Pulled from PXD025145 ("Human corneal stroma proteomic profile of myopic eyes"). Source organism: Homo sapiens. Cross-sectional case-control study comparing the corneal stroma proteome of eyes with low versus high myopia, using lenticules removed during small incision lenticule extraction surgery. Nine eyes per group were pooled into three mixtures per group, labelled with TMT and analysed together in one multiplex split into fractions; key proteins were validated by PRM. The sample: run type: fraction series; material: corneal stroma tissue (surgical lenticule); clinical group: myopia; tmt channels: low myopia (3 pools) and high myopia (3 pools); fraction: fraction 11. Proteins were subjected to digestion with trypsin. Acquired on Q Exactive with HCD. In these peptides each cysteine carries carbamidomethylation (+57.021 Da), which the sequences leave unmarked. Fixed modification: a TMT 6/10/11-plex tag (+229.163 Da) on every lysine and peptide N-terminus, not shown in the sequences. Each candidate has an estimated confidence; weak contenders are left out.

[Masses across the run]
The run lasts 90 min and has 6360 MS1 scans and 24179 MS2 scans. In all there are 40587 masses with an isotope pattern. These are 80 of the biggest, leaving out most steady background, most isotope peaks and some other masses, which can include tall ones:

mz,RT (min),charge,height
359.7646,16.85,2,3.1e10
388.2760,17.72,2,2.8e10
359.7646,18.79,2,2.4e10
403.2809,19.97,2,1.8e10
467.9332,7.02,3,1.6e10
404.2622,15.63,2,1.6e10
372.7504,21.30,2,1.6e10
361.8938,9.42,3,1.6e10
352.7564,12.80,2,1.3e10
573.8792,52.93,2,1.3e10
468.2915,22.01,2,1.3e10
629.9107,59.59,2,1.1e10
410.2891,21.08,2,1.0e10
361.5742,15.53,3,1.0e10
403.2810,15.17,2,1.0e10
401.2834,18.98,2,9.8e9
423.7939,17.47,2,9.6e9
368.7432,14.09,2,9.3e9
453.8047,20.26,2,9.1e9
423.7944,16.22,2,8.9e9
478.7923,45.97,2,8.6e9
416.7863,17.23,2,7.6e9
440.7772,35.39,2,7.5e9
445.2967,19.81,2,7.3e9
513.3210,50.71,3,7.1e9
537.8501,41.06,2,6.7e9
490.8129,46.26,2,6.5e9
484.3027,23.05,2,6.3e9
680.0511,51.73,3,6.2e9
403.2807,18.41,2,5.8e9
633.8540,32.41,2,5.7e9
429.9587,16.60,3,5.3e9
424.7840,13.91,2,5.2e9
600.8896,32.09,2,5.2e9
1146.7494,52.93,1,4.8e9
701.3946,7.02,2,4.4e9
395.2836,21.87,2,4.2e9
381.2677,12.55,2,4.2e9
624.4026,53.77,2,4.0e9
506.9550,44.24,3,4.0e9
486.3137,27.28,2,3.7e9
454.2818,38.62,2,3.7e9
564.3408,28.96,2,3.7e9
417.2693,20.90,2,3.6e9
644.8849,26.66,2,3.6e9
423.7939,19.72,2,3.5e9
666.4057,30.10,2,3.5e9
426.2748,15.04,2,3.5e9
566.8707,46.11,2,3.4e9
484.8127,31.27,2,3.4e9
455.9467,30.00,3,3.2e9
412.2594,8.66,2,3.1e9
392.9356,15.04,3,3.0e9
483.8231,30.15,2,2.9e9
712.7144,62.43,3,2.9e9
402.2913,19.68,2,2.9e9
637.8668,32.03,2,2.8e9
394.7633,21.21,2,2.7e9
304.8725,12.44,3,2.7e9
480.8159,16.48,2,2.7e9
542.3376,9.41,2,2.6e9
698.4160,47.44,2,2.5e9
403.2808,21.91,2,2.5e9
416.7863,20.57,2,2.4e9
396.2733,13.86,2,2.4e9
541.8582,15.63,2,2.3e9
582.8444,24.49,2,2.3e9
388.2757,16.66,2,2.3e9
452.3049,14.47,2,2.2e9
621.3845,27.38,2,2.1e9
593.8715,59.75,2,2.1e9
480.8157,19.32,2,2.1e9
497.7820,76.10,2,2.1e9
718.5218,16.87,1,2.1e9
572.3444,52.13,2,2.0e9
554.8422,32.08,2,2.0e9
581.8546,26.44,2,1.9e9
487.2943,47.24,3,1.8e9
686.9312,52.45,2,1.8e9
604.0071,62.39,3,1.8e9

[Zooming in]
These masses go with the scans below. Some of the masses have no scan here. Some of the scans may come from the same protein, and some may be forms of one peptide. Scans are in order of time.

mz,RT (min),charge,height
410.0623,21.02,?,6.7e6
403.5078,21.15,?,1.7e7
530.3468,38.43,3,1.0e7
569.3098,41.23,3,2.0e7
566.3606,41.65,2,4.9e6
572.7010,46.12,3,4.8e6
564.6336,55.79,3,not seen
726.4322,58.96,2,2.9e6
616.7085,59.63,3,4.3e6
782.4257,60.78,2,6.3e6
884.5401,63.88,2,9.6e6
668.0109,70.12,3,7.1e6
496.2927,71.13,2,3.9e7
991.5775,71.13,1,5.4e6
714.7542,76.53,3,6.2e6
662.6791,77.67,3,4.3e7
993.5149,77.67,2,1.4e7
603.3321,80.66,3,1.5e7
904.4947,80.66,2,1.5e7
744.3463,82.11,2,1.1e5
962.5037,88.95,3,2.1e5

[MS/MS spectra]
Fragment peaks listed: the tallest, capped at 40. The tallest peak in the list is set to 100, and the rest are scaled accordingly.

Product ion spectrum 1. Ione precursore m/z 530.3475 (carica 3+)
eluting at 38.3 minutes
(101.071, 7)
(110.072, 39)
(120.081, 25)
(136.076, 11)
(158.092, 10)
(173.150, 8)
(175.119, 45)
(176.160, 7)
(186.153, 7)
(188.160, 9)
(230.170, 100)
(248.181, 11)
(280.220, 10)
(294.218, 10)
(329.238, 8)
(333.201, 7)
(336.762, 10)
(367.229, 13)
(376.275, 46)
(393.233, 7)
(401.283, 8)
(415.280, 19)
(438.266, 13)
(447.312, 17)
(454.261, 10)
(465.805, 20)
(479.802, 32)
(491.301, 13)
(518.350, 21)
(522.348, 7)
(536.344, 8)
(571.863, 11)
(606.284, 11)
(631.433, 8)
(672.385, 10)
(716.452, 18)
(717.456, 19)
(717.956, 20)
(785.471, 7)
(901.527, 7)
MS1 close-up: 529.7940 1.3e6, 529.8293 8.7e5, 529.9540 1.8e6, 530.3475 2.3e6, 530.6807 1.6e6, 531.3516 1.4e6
Proposed peptide: KIEEIAAK
Probability: 99%
Source protein: Complement C5 (C5, P01031)
Explained peaks:
whole tag: 230.170
b1++: 294.218
y1: 376.275
b3++: 415.280
y2: 447.312
b4++: 479.802
y3: 518.350
b5++: 536.344
b6++: 571.863
y4: 631.433

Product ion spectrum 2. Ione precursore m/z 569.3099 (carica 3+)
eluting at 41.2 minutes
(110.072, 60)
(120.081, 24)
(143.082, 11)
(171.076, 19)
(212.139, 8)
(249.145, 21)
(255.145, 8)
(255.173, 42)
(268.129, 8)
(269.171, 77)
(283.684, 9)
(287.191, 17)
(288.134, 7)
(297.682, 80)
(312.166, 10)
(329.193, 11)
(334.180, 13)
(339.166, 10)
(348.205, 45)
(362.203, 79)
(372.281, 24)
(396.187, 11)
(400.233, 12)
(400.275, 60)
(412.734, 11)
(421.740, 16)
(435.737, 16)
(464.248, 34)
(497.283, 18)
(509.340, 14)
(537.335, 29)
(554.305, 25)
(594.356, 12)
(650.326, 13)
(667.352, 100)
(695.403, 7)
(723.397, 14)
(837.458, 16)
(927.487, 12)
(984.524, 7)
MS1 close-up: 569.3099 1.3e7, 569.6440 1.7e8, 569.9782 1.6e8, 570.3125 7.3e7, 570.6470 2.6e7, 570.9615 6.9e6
Proposed peptide: no reliable match

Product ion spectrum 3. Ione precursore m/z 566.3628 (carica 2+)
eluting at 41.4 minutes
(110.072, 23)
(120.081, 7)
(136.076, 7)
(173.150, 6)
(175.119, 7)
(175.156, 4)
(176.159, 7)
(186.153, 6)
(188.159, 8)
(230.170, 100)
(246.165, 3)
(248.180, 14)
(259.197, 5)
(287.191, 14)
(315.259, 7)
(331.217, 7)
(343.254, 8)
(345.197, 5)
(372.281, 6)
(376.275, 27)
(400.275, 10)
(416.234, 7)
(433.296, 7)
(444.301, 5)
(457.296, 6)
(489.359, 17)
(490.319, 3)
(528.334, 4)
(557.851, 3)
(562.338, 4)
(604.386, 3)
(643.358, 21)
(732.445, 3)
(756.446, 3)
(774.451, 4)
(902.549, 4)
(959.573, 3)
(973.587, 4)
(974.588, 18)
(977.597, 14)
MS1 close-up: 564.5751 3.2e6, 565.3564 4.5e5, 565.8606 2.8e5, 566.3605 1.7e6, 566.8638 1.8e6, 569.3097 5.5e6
Proposed peptide: LGLGEGK
Probability: 75%
Other contenders: GGALDIK 5%
Different peptides fit this precursor.
Explained peaks, taking the likeliest candidate:
whole tag: 230.170
a1: 315.259
b1: 343.254
a2: 372.281
y1: 376.275
b2: 400.275
y2: 433.296
prec-NH3++: 557.851
y3: 562.338
y5: 732.445
b6: 756.446

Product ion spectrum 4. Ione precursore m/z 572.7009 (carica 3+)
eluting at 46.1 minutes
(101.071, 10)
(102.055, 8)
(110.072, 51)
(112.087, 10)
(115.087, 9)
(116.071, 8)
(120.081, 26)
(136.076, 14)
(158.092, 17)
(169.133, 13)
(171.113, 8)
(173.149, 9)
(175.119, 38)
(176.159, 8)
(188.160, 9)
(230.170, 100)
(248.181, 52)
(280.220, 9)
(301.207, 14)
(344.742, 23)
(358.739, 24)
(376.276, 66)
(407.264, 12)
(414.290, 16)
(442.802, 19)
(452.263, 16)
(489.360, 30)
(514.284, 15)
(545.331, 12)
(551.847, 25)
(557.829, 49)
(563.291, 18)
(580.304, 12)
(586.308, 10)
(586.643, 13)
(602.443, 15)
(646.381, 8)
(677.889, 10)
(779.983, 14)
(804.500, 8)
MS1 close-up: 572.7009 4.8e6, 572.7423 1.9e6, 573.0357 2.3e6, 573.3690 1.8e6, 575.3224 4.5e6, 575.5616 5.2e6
Proposed peptide: KEPVSDILK
Probability: 99%
Source protein: Ectonucleotide pyrophosphatase/phosphodiesterase family member 1 (ENPP1, P22413)
Explained peaks:
imm(E): 102.055
whole tag: 230.170
b2++: 358.739
y1: 376.276
b3++: 407.264
y2: 489.360
b6++: 557.829
y3: 602.443
y5: 804.500

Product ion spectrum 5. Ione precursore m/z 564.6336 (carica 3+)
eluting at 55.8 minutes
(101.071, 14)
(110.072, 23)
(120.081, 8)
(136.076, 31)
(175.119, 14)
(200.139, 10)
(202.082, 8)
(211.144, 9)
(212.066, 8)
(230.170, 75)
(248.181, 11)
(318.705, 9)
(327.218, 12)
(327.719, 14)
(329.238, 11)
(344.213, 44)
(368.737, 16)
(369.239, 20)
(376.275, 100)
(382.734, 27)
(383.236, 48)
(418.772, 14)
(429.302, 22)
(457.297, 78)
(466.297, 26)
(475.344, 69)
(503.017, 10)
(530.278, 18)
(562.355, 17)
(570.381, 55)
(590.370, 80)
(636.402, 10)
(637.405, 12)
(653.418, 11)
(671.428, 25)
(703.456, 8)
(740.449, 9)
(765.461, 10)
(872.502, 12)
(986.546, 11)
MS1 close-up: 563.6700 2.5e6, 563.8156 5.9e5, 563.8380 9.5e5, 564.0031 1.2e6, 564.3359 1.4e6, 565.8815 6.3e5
Proposed peptide: NADYSYSVWK with an M+1 precursor
Probability: 55%
Source protein: Complement C5 (C5, P01031), if the peptide is right
Explained peaks:
imm(Y): 136.076
whole tag: 230.170
b1: 344.213
y1: 376.275
b3: 530.278
y2: 562.355

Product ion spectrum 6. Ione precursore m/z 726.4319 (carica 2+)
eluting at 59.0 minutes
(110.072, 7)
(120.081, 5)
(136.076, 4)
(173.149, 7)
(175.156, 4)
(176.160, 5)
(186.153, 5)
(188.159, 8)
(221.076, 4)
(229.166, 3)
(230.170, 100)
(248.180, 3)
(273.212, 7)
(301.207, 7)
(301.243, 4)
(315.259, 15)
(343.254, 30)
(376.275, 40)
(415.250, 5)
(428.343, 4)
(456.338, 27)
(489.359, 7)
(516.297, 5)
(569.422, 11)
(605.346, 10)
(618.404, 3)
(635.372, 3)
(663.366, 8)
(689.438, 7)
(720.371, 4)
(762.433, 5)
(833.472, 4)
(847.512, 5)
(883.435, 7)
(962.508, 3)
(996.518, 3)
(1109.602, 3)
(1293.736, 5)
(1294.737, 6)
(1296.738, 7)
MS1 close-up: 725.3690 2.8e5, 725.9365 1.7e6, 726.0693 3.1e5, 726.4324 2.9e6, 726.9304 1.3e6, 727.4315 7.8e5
Proposed peptide: LLIYDNN(+0.98)K
Probability: 95%
Source protein: Immunoglobulin lambda variable 1-51 (IGLV1-51, P01701)
Explained peaks:
imm(Y): 136.076
whole tag: 230.170
a1: 315.259
b1: 343.254
y1: 376.275
a2: 428.343
b2: 456.338
b3: 569.422
y3: 605.346
y4: 720.371
b5: 847.512
y5: 883.435
y6: 996.518
y7: 1109.602

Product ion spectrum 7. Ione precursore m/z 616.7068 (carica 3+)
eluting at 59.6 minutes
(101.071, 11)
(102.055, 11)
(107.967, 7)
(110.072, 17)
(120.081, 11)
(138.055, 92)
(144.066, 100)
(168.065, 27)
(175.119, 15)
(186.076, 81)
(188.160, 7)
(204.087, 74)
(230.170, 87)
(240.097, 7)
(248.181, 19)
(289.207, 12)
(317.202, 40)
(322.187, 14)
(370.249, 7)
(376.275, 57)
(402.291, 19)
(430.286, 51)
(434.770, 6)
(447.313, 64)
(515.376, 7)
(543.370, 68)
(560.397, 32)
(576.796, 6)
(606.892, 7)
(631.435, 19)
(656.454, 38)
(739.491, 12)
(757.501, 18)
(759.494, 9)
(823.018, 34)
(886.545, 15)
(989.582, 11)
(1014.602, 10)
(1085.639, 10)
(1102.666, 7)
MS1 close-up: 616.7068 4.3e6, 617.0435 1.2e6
Proposed peptide: SILLTEQALAK with O-linked sugar of composition HexNAc1 (+203.079 Da) (unlocalised)
Probability: 90%
Source protein: Extracellular glycoprotein lacritin (LACRT, Q9GZZ8)
Explained peaks:
imm(Q): 101.071
imm(E): 102.055
HexNAc fragment oxonium: 138.055
HexNAc fragment oxonium: 144.066
HexNAc-2H2O oxonium: 168.065
HexNAc-H2O oxonium: 186.076
HexNAc oxonium: 204.087
whole tag: 230.170
a1: 289.207
b1: 317.202
y1: 376.275
a2: 402.291
b2: 430.286
y2: 447.313
a3: 515.376
b3: 543.370
y3: 560.397
y4: 631.435
b4: 656.454
b5-H2O: 739.491
b5: 757.501
y5: 759.494
Y0++: 823.018
b6: 886.545
y7: 989.582
b7: 1014.602
b8: 1085.639
y8: 1102.666

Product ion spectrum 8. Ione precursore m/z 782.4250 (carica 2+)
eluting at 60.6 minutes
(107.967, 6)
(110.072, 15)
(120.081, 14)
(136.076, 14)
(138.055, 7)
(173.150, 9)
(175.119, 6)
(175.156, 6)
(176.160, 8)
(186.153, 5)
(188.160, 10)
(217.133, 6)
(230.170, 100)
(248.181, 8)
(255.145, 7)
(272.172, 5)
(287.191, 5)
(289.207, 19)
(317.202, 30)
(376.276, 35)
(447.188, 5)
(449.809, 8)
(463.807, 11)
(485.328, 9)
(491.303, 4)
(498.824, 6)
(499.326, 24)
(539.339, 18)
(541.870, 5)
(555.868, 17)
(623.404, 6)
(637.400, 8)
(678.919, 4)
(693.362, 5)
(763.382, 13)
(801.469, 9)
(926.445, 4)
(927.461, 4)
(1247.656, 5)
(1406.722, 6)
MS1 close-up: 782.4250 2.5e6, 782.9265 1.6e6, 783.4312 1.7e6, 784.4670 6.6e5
Proposed peptide: SPFSDYVYK
Probability: 99%
Source protein: Dihydropyrimidinase-related protein 3 (DPYSL3, Q14195)
Explained peaks:
imm(F): 120.081
imm(Y): 136.076
whole tag: 230.170
a1: 289.207
b1: 317.202
y1: 376.276
int(PFSD): 447.188
y2: 539.339
b5: 763.382
y4: 801.469
b6: 926.445
y8: 1247.656

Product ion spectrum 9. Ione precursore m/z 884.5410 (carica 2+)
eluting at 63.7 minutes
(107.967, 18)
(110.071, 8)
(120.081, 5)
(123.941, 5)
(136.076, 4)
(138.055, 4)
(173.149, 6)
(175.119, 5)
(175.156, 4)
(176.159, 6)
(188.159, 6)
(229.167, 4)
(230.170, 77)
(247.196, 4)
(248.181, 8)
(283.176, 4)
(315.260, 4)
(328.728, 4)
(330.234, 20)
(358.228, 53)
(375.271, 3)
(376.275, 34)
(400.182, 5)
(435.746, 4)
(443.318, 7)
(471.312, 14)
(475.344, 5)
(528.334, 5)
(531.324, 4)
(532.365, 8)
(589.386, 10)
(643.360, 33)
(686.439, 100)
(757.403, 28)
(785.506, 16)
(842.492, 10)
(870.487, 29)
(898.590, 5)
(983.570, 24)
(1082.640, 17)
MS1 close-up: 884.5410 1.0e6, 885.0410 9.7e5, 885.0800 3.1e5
Proposed peptide: QIGDNLIVPGGVK
Probability: 99%
Source protein: Dihydropyrimidinase-related protein 3 (DPYSL3, Q14195)
Explained peaks:
whole tag: 230.170
a1: 330.234
b1: 358.228
y1: 376.275
int(IGDN): 400.182
a2: 443.318
b2: 471.312
y2: 475.344
b3: 528.334
y3: 532.365
y4: 589.386
b4: 643.360
y5: 686.439
b5: 757.403
y6: 785.506
a6: 842.492
b6: 870.487
y7: 898.590
b7: 983.570
b8: 1082.640

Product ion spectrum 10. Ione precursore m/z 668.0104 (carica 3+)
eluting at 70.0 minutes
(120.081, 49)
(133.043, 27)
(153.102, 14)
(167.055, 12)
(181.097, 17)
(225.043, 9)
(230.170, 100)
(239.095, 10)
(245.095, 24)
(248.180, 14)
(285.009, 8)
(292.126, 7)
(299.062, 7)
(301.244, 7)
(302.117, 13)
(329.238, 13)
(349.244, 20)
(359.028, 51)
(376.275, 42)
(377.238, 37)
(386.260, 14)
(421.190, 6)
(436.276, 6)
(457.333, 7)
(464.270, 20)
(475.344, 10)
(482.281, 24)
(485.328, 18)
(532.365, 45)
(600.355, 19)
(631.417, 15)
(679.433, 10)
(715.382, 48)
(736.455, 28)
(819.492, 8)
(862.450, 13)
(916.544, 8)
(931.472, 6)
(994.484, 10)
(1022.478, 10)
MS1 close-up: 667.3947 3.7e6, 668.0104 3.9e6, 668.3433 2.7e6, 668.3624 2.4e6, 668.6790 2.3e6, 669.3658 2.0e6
Proposed peptide: VGVN(+0.98)DFCPM(+15.99)GFGVK
Probability: 80%
Other contenders: VGVN(+0.98)DFCP(+15.99)MGFGVK 15%
The fragments leave the site open.
Source protein: Biglycan (BGN, P21810)
Explained peaks, taking the likeliest candidate:
imm(F): 120.081
imm(C(cam)): 133.043
whole tag: 230.170
int(PM(+15.99)): 245.095
a1: 301.244
int(PM(+15.99)G): 302.117
b1: 329.238
y1: 376.275
b2: 386.260
a3: 457.333
y2: 475.344
b3: 485.328
y3: 532.365
b4: 600.355
y4: 679.433
b5: 715.382
y5: 736.455
y6-CH4SO: 819.492
b6: 862.450
y7-CH4SO: 916.544
a7: 994.484
b7: 1022.478

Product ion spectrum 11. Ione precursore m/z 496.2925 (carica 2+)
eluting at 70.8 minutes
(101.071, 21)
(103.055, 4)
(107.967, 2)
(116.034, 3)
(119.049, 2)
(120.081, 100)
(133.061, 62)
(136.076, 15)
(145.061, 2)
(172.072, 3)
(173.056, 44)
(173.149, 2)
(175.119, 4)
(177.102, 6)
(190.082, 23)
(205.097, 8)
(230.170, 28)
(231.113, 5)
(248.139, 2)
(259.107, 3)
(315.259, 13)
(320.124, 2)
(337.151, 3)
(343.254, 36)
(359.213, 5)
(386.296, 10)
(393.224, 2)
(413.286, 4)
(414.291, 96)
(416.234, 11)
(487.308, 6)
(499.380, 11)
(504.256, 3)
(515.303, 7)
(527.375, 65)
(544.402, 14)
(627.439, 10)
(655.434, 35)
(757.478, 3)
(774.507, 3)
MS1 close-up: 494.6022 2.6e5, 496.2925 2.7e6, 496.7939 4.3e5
Proposed peptide: LAIQFGN
Probability: 99%
Source protein: Biglycan (BGN, P21810)
Explained peaks:
imm(Q): 101.071
y1-NH3: 116.034
imm(F): 120.081
y1: 133.061
y2-H2O: 172.072
y2-NH3: 173.056
int(FG-CO): 177.102
y2: 190.082
int(FG): 205.097
whole tag: 230.170
a1: 315.259
y3-NH3: 320.124
y3: 337.151
b1: 343.254
a2: 386.296
b2: 414.291
a3: 499.380
b3: 527.375
a4: 627.439
b4: 655.434

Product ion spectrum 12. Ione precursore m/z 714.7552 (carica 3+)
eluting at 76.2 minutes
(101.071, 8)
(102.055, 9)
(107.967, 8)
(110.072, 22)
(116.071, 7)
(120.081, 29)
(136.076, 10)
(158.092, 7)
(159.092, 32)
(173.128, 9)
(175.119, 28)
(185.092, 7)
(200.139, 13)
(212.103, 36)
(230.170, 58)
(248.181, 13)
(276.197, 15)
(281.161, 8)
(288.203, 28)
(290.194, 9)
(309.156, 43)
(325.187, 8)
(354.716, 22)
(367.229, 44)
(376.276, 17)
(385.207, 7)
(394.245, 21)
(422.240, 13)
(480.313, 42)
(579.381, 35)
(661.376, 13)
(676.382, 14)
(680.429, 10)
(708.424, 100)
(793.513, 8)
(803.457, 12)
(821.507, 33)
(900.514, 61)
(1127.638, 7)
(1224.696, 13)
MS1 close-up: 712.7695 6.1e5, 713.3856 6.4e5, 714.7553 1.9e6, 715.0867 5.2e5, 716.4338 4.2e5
Proposed peptide: HLVEIPPNLPSSLVELR
Probability: 99%
Source protein: Biglycan (BGN, P21810)
Explained peaks:
imm(E): 102.055
imm(H): 110.072
y1-NH3: 158.092
y1: 175.119
int(PS): 185.092
int(PN): 212.103
whole tag: 230.170
y2: 288.203
b3++: 290.194
int(PPN): 309.156
int(PNL): 325.187
b4++: 354.716
b1: 367.229
int(LPSS): 385.207
int(IPPN): 422.240
b2: 480.313
b3: 579.381
y12++: 661.376
a4: 680.429
b4: 708.424
a5: 793.513
y7: 803.457
b5: 821.507
y8: 900.514
y10: 1127.638
y11: 1224.696

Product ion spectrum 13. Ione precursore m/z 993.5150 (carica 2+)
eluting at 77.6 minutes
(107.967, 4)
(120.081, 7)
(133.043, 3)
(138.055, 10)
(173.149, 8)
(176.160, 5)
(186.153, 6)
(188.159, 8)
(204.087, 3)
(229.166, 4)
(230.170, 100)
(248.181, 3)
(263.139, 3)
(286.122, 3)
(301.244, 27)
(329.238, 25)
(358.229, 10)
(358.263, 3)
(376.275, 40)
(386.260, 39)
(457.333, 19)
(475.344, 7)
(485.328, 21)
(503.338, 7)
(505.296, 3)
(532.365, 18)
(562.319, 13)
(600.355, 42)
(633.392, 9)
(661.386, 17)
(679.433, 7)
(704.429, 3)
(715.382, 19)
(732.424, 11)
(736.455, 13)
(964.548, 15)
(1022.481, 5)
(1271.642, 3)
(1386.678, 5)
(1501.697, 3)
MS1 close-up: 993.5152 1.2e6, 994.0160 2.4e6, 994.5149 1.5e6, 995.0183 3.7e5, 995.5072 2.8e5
Proposed peptide: VGVN(+0.98)DFCPMGFGVK
Probability: 99%
Source protein: Biglycan (BGN, P21810)
Explained peaks:
imm(F): 120.081
imm(C(cam)): 133.043
whole tag: 230.170
int(PMG): 286.122
a1: 301.244
b1: 329.238
a2: 358.263
y1: 376.275
b2: 386.260
a3: 457.333
y2: 475.344
b3: 485.328
y3: 532.365
b4: 600.355
y4: 679.433
b5: 715.382
y5: 736.455
y7: 964.548
b7: 1022.481
y9: 1271.642
y10: 1386.678
y11: 1501.697

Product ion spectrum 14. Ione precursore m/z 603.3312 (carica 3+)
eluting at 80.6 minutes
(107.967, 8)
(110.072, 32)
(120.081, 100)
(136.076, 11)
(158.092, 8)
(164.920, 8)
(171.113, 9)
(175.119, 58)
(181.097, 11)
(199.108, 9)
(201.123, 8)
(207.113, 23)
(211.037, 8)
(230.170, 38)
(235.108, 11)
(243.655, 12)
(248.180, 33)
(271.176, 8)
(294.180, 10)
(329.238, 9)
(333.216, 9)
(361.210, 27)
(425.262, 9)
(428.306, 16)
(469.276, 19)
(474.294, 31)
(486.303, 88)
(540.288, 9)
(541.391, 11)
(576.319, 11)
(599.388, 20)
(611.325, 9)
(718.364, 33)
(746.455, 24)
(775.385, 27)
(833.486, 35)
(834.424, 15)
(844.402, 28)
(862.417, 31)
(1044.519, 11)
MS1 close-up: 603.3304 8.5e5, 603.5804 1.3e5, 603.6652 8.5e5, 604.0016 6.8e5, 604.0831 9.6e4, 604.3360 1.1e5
Proposed peptide: MIEN(+0.98)GSLSFLPTLR
Probability: 98%
Source protein: Biglycan (BGN, P21810)
Explained peaks:
imm(F): 120.081
y1-NH3: 158.092
int(PT-CO): 171.113
y1: 175.119
int(PT-H2O): 181.097
int(PT): 199.108
int(SL): 201.123
int(SF-CO): 207.113
whole tag: 230.170
int(SF): 235.108
y4++: 243.655
y2-NH3: 271.176
a1: 333.216
b1: 361.210
y4-NH3: 469.276
b2: 474.294
y4: 486.303
y5: 599.388
b4: 718.364
y6: 746.455
b5: 775.385
y7: 833.486
a6: 834.424
b6-H2O: 844.402
b6: 862.417
b8-H2O: 1044.519

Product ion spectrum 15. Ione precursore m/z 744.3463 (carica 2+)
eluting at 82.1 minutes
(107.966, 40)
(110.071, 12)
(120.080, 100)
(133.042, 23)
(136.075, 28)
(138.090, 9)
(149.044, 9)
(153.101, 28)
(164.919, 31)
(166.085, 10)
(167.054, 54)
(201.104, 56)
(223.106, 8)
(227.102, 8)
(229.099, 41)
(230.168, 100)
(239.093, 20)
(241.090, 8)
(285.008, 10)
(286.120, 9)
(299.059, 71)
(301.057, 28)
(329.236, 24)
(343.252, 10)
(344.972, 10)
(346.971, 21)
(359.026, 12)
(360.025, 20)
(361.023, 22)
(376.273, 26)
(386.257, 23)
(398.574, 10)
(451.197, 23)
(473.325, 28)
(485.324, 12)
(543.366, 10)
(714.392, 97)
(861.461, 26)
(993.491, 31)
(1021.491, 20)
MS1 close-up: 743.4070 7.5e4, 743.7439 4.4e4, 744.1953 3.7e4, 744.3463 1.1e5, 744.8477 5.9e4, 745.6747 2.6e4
Against scan 13, this peptide measures about 498.34 Da lighter. Shared peaks include scan 13's b1, b2 and b3.
Proposed peptide: VGVNDFCPM(+15.99)GF
Probability: 70%
Other contenders: VGVNDFCP(+15.99)MGF 30%
The fragments leave the site open.
Source protein: Biglycan (BGN, P21810)
Explained peaks, taking the likeliest candidate:
imm(F): 120.080
imm(C(cam)): 133.042
y1: 166.085
y2: 223.106
whole tag: 230.168
b1: 329.236
b2: 386.257
b3: 485.324
b5: 714.392
b6: 861.461
a7: 993.491
b7: 1021.491

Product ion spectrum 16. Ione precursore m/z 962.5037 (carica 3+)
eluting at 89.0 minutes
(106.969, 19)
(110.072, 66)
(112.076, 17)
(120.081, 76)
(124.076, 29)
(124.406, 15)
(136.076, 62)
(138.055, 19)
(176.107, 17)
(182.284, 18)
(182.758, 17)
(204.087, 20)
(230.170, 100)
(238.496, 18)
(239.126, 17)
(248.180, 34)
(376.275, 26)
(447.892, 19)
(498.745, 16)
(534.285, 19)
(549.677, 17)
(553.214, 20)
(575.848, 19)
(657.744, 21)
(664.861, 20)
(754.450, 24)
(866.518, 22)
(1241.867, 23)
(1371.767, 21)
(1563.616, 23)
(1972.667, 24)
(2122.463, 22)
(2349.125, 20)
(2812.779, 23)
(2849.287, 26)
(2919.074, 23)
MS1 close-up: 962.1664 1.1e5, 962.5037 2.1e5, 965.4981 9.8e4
Proposed peptide: unidentified

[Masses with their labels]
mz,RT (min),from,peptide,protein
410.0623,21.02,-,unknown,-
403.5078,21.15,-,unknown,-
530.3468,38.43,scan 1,KIEEIAAK,C5
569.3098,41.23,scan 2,unknown,-
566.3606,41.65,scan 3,LGLGEGK (uncertain),-
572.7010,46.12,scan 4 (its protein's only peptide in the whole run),KEPVSDILK,ENPP1 (rests on one peptide)
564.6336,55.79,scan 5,NADYSYSVWK with an M+1 precursor (uncertain),"C5, if the peptide is right"
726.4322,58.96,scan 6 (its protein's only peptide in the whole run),LLIYDNN(+0.98)K,IGLV1-51 (rests on one peptide)
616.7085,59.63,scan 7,"SILLTEQALAK and O-linked sugar of composition HexNAc1 (+203.079 Da), position not fixed by the fragments",LACRT
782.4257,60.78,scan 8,SPFSDYVYK,DPYSL3
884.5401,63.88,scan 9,QIGDNLIVPGGVK,DPYSL3
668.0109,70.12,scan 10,VGVN(+0.98)DFCPM(+15.99)GFGVK (site uncertain),BGN
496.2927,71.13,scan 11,LAIQFGN,BGN
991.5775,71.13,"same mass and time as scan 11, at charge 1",LAIQFGN,BGN
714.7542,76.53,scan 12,HLVEIPPNLPSSLVELR,BGN
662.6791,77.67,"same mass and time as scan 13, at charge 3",VGVN(+0.98)DFCPMGFGVK,BGN
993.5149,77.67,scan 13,VGVN(+0.98)DFCPMGFGVK,BGN
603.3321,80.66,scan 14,MIEN(+0.98)GSLSFLPTLR,BGN
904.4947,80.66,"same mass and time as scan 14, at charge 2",MIEN(+0.98)GSLSFLPTLR,BGN
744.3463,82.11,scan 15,VGVNDFCPM(+15.99)GF (site uncertain),BGN
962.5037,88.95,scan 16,unknown,-

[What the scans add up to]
- Scans 8 and 9: 2 peptides of Dihydropyrimidinase-related protein 3 (DPYSL3, Q14195). These scans cover residues 44-56 and 472-480 of its 570 residues.
- Scans 10, 11, 12, 13, 14 and 15: 5 peptides of Biglycan (BGN, P21810). These scans cover residues 149-165, 267-280, 315-328 and 359-365 of its 368 residues.